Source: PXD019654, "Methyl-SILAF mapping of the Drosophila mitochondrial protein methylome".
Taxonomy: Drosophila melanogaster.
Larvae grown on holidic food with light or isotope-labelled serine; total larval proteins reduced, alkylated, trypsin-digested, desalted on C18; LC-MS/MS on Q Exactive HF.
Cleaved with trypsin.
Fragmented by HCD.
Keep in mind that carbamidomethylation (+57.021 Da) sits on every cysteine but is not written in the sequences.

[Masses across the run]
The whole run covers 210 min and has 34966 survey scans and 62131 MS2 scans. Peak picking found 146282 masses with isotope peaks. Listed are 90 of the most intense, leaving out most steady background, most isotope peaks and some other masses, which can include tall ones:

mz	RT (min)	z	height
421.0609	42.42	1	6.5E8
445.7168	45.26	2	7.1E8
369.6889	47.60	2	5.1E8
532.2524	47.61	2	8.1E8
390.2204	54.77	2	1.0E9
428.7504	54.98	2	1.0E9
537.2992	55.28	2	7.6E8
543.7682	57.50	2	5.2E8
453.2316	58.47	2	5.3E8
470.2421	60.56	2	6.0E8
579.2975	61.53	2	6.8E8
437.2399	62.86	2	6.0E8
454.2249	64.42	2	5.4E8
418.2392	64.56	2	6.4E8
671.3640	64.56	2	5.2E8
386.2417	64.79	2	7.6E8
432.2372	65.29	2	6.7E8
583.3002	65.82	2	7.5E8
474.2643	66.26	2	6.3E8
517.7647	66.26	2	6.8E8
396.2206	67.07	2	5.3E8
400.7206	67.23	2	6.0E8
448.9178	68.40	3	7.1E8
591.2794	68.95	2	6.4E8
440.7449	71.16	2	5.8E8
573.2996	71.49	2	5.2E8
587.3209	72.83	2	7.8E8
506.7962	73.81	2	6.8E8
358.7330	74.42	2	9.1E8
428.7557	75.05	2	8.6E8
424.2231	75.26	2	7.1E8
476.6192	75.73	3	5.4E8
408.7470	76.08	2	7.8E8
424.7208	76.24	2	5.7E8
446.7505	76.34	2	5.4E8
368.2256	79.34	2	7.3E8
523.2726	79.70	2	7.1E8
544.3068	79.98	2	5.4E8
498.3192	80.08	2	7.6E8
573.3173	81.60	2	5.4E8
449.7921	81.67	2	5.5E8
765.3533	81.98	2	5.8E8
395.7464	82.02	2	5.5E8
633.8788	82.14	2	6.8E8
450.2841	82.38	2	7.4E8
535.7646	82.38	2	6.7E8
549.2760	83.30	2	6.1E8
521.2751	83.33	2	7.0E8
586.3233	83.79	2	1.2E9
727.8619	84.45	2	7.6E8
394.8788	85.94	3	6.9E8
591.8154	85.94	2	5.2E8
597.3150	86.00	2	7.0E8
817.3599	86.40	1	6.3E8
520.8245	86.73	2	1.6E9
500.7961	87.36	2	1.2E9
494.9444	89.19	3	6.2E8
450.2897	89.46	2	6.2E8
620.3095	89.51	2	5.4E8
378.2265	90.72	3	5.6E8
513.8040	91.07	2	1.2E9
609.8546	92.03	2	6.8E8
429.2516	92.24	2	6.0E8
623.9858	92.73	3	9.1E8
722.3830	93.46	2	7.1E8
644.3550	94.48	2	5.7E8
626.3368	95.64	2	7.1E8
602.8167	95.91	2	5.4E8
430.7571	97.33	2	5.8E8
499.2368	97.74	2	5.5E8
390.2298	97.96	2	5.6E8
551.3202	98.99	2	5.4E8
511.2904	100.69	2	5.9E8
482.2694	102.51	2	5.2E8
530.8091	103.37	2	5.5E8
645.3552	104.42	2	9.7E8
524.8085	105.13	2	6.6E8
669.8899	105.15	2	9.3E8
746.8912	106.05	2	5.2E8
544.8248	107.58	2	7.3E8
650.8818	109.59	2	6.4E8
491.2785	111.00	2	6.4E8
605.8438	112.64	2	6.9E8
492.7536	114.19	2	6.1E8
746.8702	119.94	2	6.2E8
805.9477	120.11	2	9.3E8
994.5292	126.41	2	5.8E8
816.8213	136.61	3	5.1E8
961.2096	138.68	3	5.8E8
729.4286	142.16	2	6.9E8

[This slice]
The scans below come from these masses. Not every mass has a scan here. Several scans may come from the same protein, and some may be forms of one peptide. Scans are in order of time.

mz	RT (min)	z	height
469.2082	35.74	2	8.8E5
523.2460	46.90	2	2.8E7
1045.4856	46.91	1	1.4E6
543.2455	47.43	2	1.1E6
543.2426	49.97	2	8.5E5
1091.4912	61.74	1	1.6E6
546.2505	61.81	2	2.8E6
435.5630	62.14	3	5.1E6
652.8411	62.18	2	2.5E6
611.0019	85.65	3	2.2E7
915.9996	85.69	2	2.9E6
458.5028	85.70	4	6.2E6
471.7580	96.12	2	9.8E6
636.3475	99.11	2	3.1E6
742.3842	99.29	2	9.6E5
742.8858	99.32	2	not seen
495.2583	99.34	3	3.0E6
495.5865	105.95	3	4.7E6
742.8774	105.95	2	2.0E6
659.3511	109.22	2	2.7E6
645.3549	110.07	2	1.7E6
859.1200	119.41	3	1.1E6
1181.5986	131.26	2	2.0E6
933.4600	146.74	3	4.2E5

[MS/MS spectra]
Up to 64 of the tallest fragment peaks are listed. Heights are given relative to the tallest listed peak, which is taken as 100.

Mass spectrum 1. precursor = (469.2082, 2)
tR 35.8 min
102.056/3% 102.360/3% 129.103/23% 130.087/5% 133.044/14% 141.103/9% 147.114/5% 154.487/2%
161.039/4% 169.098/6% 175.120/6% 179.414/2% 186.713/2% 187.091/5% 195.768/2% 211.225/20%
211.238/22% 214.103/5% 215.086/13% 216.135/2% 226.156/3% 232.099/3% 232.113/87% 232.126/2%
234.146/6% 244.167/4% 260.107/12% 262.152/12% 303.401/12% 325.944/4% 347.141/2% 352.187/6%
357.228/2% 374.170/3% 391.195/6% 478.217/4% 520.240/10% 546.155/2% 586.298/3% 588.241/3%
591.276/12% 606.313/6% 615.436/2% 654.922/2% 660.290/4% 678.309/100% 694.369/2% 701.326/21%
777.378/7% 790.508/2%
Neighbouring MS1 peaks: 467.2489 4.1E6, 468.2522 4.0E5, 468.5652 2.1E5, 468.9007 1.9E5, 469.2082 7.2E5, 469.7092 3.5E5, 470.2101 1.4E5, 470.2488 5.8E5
What it could be:
1) CVSAEESR, 99%
Annotated peaks:
102.056 imm E
133.044 a1
175.120 y1
232.113 a2
260.107 b2
262.152 y2
347.141 b3
374.170 y3-NH3
391.195 y3
520.240 y4
591.276 y5
678.309 y6
777.378 y7

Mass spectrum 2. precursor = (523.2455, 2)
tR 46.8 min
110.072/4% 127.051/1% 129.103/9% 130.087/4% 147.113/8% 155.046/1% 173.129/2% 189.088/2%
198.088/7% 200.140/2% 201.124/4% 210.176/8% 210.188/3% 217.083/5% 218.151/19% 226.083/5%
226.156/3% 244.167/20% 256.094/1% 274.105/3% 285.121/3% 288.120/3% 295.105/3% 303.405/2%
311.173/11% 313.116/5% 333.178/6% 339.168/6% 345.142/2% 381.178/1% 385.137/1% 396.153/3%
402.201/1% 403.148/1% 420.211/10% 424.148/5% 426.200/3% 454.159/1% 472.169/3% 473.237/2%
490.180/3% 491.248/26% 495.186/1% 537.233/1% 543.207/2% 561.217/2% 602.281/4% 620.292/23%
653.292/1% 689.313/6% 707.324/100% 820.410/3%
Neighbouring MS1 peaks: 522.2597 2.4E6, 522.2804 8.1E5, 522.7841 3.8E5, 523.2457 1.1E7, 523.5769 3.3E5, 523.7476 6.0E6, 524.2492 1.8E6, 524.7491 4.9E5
What it could be:
1) D(-h2o)GAISEASDAK, 85%
Annotated peaks:
127.051 a2
129.103 y1-H2O
130.087 y1-NH3
147.113 y1
155.046 b2
189.088 int SE-CO
198.088 a3
200.140 y2-H2O
201.124 y2-NH3
217.083 int SE
218.151 y2
226.083 b3
256.094 int ASD-H2O
274.105 int ASD
288.120 int SEA
311.173 a4
333.178 y3
339.168 b4
345.142 int ASDA
402.201 y4-H2O
403.148 int EASD
420.211 y4
426.200 b5
473.237 y5-H2O
491.248 y5
537.233 b6-H2O
602.281 y6-H2O
620.292 y6
689.313 y7-H2O
707.324 y7
820.410 y8

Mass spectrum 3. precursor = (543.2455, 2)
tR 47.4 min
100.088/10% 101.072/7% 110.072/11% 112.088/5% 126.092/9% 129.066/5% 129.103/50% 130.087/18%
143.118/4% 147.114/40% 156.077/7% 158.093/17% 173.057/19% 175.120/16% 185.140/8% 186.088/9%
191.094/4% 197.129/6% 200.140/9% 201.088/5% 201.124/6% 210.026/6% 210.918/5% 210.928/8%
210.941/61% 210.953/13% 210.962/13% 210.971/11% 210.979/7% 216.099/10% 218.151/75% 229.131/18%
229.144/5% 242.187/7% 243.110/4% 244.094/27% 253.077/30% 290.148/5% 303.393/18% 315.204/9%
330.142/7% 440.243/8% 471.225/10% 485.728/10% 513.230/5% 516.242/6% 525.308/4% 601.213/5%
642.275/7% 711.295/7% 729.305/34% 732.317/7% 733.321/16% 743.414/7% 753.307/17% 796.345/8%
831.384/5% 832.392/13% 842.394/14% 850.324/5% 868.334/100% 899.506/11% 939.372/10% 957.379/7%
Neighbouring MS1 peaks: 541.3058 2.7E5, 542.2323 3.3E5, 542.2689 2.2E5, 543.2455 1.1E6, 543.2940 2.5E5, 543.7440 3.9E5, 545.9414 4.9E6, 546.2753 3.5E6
What it could be:
1) DGAISEASDAK with a sodium ion in place of a proton (+21.982 Da); the site is not settled, 90%
Annotated peaks:
101.072 int GA-CO
129.066 int GA
129.103 y1-H2O
130.087 y1-NH3
147.114 y1
173.057 b2
200.140 y2-H2O
201.088 int EA
201.124 y2-NH3
216.099 a3
218.151 y2
244.094 b3
485.728 y10²⁺
513.230 y5
642.275 y6
711.295 y7-H2O
729.305 y7
842.394 y8
850.324 b9-H2O
868.334 b9
939.372 b10

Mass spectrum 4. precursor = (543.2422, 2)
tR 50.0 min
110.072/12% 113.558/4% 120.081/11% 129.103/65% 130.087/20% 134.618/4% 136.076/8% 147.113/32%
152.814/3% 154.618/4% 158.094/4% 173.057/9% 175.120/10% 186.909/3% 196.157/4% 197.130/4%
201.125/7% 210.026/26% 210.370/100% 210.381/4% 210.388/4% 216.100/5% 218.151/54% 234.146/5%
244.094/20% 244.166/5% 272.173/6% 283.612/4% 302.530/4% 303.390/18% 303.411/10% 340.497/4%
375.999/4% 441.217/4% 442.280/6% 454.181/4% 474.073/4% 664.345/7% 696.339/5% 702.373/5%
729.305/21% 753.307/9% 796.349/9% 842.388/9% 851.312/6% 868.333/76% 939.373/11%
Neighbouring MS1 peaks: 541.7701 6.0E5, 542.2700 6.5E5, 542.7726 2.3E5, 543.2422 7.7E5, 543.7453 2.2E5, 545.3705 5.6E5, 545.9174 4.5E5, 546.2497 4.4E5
The same precursor as scan 3, but 3 min later. A modification may sit on another residue here, which would move the fragments between the two sites. Shared peaks include scan 3's b2, b3, b9, b10, y1, y2, y7 and y8.
What it could be:
1) DGAISEASDAK + a sodium ion in place of a proton (+21.982 Da) (site open), 90%
Annotated peaks:
129.103 y1-H2O
130.087 y1-NH3
147.113 y1
173.057 b2
201.125 y2-NH3
216.100 a3
218.151 y2
244.094 b3
729.305 y7
753.307 b8
842.388 y8
868.333 b9
939.373 b10

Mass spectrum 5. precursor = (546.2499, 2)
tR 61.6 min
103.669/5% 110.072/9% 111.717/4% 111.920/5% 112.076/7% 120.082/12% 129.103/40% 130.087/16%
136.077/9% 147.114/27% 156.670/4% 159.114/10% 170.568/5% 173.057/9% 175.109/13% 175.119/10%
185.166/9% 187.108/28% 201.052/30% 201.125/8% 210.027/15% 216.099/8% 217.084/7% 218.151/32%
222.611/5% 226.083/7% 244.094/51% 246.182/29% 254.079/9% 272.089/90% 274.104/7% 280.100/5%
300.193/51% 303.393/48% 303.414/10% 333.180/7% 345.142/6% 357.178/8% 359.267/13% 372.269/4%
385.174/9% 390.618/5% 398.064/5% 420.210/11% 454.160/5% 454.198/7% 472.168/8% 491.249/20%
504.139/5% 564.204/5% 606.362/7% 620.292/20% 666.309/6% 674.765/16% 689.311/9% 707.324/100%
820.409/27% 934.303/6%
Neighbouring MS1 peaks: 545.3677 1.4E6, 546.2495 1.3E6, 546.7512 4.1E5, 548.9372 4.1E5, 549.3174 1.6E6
Relative to scan 2, this peptide measures about 46.01 Da heavier. Shared peaks include that scan's y1, y2, y3, y4, y5, y6, y7 and y8. Moved by the same mass: scan 2's b2 to 201.052, b3 to 272.089, b4 to 385.174.
What it could be:
1) (fo)-DGAISEASDAK, 85%
Annotated peaks:
129.103 y1-H2O
130.087 y1-NH3
147.114 y1
173.057 a2
201.052 b2
201.125 y2-NH3
217.084 int SE
218.151 y2
244.094 a3
254.079 b3-H2O
272.089 b3
274.104 int ASD
333.180 y3
345.142 int ASDA
357.178 a4
385.174 b4
420.210 y4
454.198 b5-H2O
491.249 y5
620.292 y6
689.311 y7-H2O
707.324 y7
820.409 y8

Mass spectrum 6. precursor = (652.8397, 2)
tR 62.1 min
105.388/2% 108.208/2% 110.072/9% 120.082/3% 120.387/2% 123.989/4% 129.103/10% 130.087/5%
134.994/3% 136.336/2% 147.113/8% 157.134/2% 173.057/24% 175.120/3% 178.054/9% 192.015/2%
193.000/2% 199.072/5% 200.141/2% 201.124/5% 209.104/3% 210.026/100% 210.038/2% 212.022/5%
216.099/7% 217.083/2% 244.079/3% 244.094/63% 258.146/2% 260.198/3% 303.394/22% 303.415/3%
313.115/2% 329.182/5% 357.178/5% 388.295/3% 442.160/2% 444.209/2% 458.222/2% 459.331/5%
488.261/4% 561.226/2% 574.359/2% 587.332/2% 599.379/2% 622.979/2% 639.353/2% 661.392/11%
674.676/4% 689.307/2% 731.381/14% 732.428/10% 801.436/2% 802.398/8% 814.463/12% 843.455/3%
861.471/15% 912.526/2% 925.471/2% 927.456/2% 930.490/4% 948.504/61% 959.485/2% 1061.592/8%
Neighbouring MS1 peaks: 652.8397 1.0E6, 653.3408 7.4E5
Against scan 3, the neutral mass is about 219.19 Da heavier. Shared peaks include that scan's b2, b3 and y1. Moved by the same mass: scan 3's y5 to 732.428 (y7 here), y6 to 861.471 (y8 here), y7 to 948.504 (y9 here), y8 to 1061.592 (y10 here).
What it could be:
1) DGAISEASDAKLK, 99%
Annotated peaks:
129.103 y1-H2O
130.087 y1-NH3
147.113 y1
173.057 b2
199.072 int SE-H2O
200.141 int AK
201.124 int IS
216.099 a3
217.083 int SE
244.094 b3
260.198 y2
329.182 a4
357.178 b4
388.295 y3
444.209 b5
459.331 y4
574.359 y5
661.392 y6
732.428 y7
843.455 y8-H2O
861.471 y8
930.490 y9-H2O
948.504 y9
1061.592 y10

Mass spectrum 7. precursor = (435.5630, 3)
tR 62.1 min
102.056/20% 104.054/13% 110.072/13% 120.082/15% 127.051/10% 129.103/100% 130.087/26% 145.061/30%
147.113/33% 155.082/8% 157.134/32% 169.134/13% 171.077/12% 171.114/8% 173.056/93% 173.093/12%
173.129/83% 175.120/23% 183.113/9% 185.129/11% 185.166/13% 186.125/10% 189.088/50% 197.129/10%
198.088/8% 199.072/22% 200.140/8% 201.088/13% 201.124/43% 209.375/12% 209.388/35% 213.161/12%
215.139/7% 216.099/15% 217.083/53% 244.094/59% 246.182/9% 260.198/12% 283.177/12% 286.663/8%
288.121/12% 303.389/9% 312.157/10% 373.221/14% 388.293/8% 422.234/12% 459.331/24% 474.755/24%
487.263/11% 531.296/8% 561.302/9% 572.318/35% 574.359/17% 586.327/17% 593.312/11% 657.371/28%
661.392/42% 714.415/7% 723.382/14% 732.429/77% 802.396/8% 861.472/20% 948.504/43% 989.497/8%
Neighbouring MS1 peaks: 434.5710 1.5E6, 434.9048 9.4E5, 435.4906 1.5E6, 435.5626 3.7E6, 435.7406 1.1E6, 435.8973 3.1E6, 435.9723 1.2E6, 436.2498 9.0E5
Same neutral mass as scan 6, at another charge and at about the same time. Shared peaks include scan 6's y2, y3, y4, y5, y6, y7, y8 and y9.
What it could be:
1) DGAISEASDAKLK, 99%
Annotated peaks:
102.056 imm E
129.103 y1-H2O
130.087 y1-NH3
145.061 a2
147.113 y1
173.056 b2
216.099 a3
244.094 b3
260.198 y2
288.121 int SEA
388.293 y3
422.234 y8-H2O²⁺
459.331 y4
474.755 y9²⁺
531.296 y10²⁺
574.359 y5
586.327 y12-H2O²⁺
661.392 y6
714.415 y7-H2O
732.429 y7
861.472 y8
948.504 y9

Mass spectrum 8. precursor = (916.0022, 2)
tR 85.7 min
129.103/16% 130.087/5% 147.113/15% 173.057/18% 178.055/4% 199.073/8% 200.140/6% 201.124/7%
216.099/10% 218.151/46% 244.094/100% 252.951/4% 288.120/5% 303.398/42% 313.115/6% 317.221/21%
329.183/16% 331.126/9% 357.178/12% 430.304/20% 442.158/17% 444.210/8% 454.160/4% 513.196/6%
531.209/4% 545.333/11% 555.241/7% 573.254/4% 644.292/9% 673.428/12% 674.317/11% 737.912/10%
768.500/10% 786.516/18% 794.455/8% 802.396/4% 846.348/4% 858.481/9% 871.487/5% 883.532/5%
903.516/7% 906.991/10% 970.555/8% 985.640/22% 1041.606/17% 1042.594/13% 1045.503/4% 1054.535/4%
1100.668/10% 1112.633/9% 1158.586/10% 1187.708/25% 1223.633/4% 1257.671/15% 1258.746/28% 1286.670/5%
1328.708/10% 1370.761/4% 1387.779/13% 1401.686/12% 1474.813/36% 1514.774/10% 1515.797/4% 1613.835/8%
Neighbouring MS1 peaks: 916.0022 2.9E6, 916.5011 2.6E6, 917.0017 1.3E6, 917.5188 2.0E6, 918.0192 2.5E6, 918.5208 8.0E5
Against scan 7, the neutral mass is about 526.32 Da heavier. The peaks in common include that scan's b2, b3 and y1. Moved by the same mass: scan 7's y2 to 786.516 (y7 here), y4 to 985.640 (y9 here), y5 to 1100.668 (y10 here), y6 to 1187.708 (y11 here), y7 to 1258.746 (y12 here).
What it could be:
1) DGAISEASDAKLKDIVAK, 99%
Annotated peaks:
129.103 y1-H2O
130.087 y1-NH3
147.113 y1
173.057 b2
200.140 y2-H2O
201.124 y2-NH3
216.099 a3
218.151 y2
244.094 b3
288.120 int SEA
317.221 y3
329.183 a4
357.178 b4
430.304 y4
444.210 b5
545.333 y5
555.241 b6-H2O
573.254 b6
644.292 b7
673.428 y6
737.912 y14²⁺
768.500 y7-H2O
786.516 y7
794.455 y15²⁺
846.348 b9
858.481 y17²⁺
906.991 parent-H2O²⁺
985.640 y9
1100.668 y10
1158.586 b12
1187.708 y11
1258.746 y12
1286.670 b13
1370.761 y13-NH3
1387.779 y13
1401.686 b14
1474.813 y14
1514.774 b15
1613.835 b16

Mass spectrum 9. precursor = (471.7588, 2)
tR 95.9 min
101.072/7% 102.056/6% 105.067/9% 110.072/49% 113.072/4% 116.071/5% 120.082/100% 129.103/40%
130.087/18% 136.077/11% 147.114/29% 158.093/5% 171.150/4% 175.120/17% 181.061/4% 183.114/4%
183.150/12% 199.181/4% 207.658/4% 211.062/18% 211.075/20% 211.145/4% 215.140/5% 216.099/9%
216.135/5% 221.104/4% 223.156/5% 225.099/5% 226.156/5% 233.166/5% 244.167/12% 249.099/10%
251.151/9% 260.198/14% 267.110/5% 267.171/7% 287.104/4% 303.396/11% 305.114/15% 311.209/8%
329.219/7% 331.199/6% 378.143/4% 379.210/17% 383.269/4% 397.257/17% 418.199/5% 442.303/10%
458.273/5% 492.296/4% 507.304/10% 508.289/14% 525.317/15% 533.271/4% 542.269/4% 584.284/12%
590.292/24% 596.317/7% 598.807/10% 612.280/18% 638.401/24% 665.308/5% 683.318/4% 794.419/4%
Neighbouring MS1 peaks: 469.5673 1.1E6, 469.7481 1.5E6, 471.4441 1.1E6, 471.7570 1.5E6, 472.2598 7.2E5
What it could be:
1) (fo)-EFLQHIK, 85%
Annotated peaks:
101.072 imm Q
102.056 imm E
110.072 imm H
120.082 imm F
129.103 y1-H2O
130.087 y1-NH3
147.114 y1
223.156 int HI-CO
251.151 int HI
260.198 y2
287.104 b2-H2O
305.114 b2
379.210 int LQH
397.257 y3
418.199 b3
492.296 int LQHI
507.304 y4-H2O
508.289 y4-NH3
525.317 y4
638.401 y5
665.308 b5-H2O
683.318 b5

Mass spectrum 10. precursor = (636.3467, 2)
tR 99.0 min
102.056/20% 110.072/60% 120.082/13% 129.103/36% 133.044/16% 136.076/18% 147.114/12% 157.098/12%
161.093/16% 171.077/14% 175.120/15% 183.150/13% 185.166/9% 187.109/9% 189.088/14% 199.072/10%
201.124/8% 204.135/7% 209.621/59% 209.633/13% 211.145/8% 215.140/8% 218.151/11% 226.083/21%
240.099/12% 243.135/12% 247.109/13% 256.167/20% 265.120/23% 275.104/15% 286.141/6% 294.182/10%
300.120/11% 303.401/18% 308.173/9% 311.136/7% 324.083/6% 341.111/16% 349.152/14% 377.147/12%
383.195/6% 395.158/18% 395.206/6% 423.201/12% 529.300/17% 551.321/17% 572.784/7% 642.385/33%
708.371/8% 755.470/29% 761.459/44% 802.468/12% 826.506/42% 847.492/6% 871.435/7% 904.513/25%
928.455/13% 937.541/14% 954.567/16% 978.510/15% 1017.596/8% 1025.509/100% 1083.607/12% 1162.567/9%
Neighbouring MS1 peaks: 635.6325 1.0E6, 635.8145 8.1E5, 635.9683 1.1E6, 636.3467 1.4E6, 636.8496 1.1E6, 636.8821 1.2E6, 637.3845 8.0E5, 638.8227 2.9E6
What it could be:
1) TSEQALLD(-h2o)TIAK, 60%
2) TSEQALLDT(-h2o)IAK, 25%
Annotated peaks, assuming the first:
102.056 imm E
129.103 y1-H2O
147.114 y1
161.093 a2
171.077 b2-H2O
189.088 b2
201.124 y2-NH3
218.151 y2
300.120 b3-H2O
383.195 int D(-h2o)TIA
529.300 y5
642.385 y6
755.470 y7
826.506 y8
937.541 y9-NH3
954.567 y9
1083.607 y10

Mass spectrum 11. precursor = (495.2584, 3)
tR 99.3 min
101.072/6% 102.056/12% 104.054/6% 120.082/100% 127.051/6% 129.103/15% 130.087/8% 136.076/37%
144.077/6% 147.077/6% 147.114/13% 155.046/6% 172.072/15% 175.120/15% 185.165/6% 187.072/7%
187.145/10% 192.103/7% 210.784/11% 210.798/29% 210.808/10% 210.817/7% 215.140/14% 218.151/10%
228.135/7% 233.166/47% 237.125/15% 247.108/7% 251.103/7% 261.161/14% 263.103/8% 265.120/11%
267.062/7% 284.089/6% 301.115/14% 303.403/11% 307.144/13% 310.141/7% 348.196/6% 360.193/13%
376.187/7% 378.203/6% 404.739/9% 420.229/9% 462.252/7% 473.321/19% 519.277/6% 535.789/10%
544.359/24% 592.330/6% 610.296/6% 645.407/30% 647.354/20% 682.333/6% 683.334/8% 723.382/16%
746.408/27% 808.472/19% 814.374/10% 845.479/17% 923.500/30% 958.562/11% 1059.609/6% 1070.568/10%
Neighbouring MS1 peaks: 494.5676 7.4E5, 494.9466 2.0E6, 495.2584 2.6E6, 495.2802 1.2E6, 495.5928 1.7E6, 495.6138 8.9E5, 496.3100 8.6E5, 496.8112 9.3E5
What it could be:
1) NGELFDYTAGLKR, 99%
Annotated peaks:
102.056 imm E
120.082 imm F
136.076 imm Y
144.077 a2
155.046 b2-NH3
172.072 b2
175.120 y1
187.072 int GE
237.125 int YT-CO
247.108 int YT-H2O
263.103 int FD
265.120 int YT
284.089 b3-NH3
301.115 b3
376.187 int LFD
404.739 y7²⁺
462.252 y8²⁺
473.321 y4
535.789 y9²⁺
544.359 y5
592.330 y10²⁺
645.407 y6
808.472 y7
923.500 y8
1070.568 y9
Likely also present: FLYTLVVQDKEK/3 at m/z 494.95, with y1 147.114, b2 261.161, y4 519.277, y6 746.408, y7 845.479, y8 958.562, y9 1059.609

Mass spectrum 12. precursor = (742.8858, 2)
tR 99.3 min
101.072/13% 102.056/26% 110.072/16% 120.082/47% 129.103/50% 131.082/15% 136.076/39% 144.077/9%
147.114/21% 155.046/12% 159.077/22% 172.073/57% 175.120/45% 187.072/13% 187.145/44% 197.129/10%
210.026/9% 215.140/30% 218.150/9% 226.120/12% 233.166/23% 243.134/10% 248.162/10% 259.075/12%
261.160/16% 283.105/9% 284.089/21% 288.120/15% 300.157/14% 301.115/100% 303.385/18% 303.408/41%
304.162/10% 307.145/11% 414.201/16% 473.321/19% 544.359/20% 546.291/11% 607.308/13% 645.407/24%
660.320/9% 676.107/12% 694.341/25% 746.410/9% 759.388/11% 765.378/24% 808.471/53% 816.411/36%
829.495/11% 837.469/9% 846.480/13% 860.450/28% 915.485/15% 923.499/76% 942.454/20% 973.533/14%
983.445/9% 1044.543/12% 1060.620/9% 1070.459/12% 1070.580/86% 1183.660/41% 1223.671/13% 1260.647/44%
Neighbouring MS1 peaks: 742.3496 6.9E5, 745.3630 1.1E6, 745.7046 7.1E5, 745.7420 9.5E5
What it could be:
1) NGELFDYTAGLKR as its M+1 isotope, 99%
Annotated peaks:
102.056 imm E
120.082 imm F
136.076 imm Y
144.077 a2
155.046 b2-NH3
159.077 int GE-CO
172.073 b2
175.120 y1
187.072 int GE
215.140 int EL-CO
233.166 int LF-CO
243.134 int EL
261.160 int LF
283.105 b3-H2O
284.089 b3-NH3
300.157 int GEL
301.115 b3
414.201 b4
473.321 y4
544.359 y5
645.407 y6
808.471 y7
923.499 y8
1183.660 y10

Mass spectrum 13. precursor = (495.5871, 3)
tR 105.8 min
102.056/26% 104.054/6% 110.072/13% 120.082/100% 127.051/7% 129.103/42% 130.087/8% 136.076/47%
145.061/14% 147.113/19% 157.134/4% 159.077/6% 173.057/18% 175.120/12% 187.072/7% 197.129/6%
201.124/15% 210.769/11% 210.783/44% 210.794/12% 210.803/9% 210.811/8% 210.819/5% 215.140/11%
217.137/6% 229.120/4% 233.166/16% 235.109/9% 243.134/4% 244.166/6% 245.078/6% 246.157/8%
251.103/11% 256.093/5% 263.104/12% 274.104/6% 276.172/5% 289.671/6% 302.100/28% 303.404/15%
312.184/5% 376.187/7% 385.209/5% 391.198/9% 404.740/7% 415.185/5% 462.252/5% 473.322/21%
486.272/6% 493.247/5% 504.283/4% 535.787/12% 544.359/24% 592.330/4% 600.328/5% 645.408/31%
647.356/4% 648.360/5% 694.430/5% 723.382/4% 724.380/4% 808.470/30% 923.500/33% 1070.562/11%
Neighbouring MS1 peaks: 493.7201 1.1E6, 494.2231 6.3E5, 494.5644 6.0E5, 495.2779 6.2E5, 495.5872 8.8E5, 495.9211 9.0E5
Relative to scan 11, this peptide measures about 0.99 Da heavier. Recurring here: that scan's y6, y7, y7²⁺, y8, y8²⁺, y9, y9²⁺ and y10²⁺. Moved by the same mass: that scan's b2 to 173.057, b3 to 302.100.
What it could be:
1) N(deam)GELFDYTAGLKR, 98%
Annotated peaks:
102.056 imm E
120.082 imm F
136.076 imm Y
145.061 a2
159.077 int GE-CO
173.057 b2
175.120 y1
187.072 int GE
215.140 int EL-CO
235.109 int FD-CO
243.134 int EL
263.104 int FD
274.104 a3
302.100 b3
376.187 int LFD
404.740 y7²⁺
415.185 b4
462.252 y8²⁺
473.322 y4
535.787 y9²⁺
544.359 y5
592.330 y10²⁺
645.408 y6
808.470 y7
923.500 y8
1070.562 y9

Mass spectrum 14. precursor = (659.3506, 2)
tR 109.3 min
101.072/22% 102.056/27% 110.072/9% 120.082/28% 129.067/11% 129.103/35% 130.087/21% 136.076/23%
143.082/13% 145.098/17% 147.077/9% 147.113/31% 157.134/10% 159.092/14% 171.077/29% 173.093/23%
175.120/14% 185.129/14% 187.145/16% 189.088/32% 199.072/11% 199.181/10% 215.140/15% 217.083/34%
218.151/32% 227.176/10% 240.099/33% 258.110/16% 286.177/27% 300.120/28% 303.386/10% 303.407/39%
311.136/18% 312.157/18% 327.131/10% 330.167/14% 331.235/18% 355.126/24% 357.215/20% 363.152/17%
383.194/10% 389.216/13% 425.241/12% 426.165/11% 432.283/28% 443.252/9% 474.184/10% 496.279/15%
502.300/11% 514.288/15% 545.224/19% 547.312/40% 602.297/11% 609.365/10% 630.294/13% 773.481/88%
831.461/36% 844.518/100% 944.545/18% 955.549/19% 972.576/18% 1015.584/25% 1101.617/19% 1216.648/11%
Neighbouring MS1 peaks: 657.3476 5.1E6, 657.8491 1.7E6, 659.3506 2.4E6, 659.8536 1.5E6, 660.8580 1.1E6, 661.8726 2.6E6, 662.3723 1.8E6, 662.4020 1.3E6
What it could be:
1) TS(fo)EQALLDTIAK, 55%
2) (fo)-TSEQALLDTIAK, 30%
Annotated peaks, assuming the first:
101.072 imm Q
102.056 imm E
129.103 y1-H2O
130.087 y1-NH3
147.113 y1
189.088 a2
199.072 b2-H2O
217.083 b2
218.151 y2
286.177 int TIA
312.157 int LDT-H2O
330.167 int LDT
331.235 y3
432.283 y4
443.252 int LLDT
474.184 b4
545.224 b5
547.312 y5
773.481 y7
844.518 y8
955.549 y9-NH3
972.576 y9
1101.617 y10
1216.648 y11

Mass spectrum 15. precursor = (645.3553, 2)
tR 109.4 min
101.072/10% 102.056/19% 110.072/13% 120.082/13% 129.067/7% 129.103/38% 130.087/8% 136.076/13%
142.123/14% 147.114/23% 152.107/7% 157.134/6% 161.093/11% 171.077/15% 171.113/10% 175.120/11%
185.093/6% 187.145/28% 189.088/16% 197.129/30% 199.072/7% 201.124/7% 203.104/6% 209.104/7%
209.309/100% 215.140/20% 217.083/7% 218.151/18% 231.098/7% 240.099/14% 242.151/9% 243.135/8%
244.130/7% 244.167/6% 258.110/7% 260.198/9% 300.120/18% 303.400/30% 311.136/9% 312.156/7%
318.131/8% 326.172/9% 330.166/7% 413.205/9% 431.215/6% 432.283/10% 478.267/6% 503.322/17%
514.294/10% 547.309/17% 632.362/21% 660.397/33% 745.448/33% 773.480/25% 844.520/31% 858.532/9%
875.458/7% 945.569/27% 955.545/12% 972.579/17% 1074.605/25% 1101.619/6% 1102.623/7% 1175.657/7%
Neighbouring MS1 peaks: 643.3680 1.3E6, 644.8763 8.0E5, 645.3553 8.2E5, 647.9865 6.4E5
What it could be:
1) TSEQALLDTIAK, 99%
Annotated peaks:
101.072 imm Q
102.056 imm E
129.103 y1-H2O
130.087 y1-NH3
147.114 y1
161.093 a2
171.077 b2-H2O
189.088 b2
201.124 y2-NH3
218.151 y2
300.120 b3-H2O
312.156 int LDT-H2O
318.131 b3
330.166 int LDT
432.283 y4
547.309 y5
660.397 y6
773.480 y7
844.520 y8
955.545 y9-NH3
972.579 y9
1101.619 y10
1102.623 y10+i

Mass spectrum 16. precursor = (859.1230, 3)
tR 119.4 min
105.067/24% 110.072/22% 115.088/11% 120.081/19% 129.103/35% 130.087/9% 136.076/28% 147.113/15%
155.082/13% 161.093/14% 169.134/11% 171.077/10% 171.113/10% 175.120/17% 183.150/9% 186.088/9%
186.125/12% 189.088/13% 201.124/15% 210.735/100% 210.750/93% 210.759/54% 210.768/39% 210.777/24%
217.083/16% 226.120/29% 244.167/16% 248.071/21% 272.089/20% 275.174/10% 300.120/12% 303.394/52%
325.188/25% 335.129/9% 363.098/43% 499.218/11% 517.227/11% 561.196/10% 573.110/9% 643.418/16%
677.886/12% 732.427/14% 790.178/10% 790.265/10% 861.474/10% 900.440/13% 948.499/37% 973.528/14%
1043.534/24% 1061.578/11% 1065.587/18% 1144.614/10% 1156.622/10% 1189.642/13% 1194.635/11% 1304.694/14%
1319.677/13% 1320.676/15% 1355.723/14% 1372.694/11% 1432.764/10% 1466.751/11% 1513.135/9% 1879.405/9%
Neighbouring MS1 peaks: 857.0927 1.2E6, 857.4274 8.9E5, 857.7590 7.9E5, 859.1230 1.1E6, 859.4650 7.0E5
Relative to scan 7, the neutral mass is about 1270.68 Da heavier. Recurring here: scan 7's y1, y7, y8 and y9.
What it could be:
1) TSEQALLDTIAKDGAISEASDAKLK, 99%
Annotated peaks:
129.103 y1-H2O
130.087 y1-NH3
147.113 y1
161.093 a2
171.077 b2-H2O
189.088 b2
300.120 b3-H2O
499.218 b5-H2O
517.227 b5
732.427 y7
861.474 y8
948.499 y9
973.528 y19²⁺
1061.578 y10
1065.587 y21²⁺
1189.642 y12
1432.764 y14

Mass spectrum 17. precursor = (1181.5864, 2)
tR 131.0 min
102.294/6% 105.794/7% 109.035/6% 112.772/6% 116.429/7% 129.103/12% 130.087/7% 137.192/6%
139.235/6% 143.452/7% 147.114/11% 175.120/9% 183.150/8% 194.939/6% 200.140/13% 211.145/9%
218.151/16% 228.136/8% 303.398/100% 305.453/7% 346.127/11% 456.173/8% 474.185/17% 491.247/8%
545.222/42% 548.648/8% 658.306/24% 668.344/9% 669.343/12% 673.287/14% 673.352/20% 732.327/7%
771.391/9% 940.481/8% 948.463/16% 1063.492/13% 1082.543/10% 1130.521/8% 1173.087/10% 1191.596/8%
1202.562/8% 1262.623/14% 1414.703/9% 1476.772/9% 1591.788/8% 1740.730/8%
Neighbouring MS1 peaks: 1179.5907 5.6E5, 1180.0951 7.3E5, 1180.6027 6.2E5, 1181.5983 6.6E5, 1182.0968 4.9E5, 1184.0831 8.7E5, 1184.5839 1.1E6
Compared with scan 5, this peptide measures about 1270.67 Da heavier. Recurring here: that scan's y1, y2 and y5.
What it could be:
1) (fo)-TSEQALLDTIAKDGAISEASDAK, 90%
Annotated peaks:
129.103 y1-H2O
130.087 y1-NH3
147.114 y1
200.140 y2-H2O
218.151 y2
346.127 b3
456.173 b4-H2O
474.185 b4
491.247 y5
545.222 b5
658.306 b6
771.391 b7
948.463 y10
1063.492 y11
1082.543 b10-H2O
1173.087 parent-NH3²⁺
1191.596 y12
1262.623 y13
1414.703 b13
1476.772 y15
1591.788 y16

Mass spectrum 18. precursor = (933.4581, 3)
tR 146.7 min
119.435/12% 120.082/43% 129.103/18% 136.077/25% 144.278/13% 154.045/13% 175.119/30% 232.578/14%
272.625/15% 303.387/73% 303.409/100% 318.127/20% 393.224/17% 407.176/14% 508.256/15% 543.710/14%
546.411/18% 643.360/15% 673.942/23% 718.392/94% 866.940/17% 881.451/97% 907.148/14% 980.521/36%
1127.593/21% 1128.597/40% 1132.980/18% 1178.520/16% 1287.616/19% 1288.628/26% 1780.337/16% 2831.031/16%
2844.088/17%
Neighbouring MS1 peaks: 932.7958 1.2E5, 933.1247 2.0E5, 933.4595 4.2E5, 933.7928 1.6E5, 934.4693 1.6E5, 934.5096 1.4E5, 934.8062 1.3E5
What it could be: no peptide assigned

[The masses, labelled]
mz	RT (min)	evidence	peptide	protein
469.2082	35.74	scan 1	CVSAEESR	LD08826p (Q7JW07)
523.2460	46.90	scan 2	D(-h2o)GAISEASDAK	blw
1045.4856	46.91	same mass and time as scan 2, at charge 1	D(-h2o)GAISEASDAK	blw
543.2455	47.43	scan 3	DGAISEASDAK with a sodium ion in place of a proton (+21.982 Da) (unlocalised)	blw
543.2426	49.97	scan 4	DGAISEASDAK with a sodium ion in place of a proton (+21.982 Da); the site is not settled	blw
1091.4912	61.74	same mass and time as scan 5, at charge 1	(fo)-DGAISEASDAK	blw
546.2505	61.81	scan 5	(fo)-DGAISEASDAK	blw
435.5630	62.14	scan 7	DGAISEASDAKLK	blw
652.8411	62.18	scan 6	DGAISEASDAKLK	blw
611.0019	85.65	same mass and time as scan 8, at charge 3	DGAISEASDAKLKDIVAK	blw
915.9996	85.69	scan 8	DGAISEASDAKLKDIVAK	blw
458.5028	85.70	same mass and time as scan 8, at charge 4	DGAISEASDAKLKDIVAK	blw
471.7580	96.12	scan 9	(fo)-EFLQHIK	blw
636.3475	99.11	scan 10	TSEQALLD(-h2o)TIAK (site uncertain)	blw
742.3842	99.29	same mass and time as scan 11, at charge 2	NGELFDYTAGLKR	LD08826p (Q7JW07)
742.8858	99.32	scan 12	NGELFDYTAGLKR as its M+1 isotope	LD08826p (Q7JW07)
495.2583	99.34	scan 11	NGELFDYTAGLKR	LD08826p (Q7JW07)
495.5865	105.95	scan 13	N(deam)GELFDYTAGLKR	LD08826p (Q7JW07)
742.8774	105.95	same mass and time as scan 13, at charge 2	N(deam)GELFDYTAGLKR	LD08826p (Q7JW07)
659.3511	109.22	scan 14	TS(fo)EQALLDTIAK (site uncertain)	blw
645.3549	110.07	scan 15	TSEQALLDTIAK	blw
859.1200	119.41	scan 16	TSEQALLDTIAKDGAISEASDAKLK	blw
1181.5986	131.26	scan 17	(fo)-TSEQALLDTIAKDGAISEASDAK	blw
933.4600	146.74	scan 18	unassigned	-

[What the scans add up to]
- Scans 1, 11, 12 and 13: 2 peptides of LD08826p (Dmel\CG12935, Q7JW07). These scans cover residues 182-189 and 217-229 of its 231 residues.
- Scans 2, 3, 4, 5, 6, 7, 8, 9, 10, 14, 15, 16 and 17: 7 peptides of ATP synthase subunit alpha, mitochondrial (blw, P35381). These scans cover residues 509-545 of its 552 residues.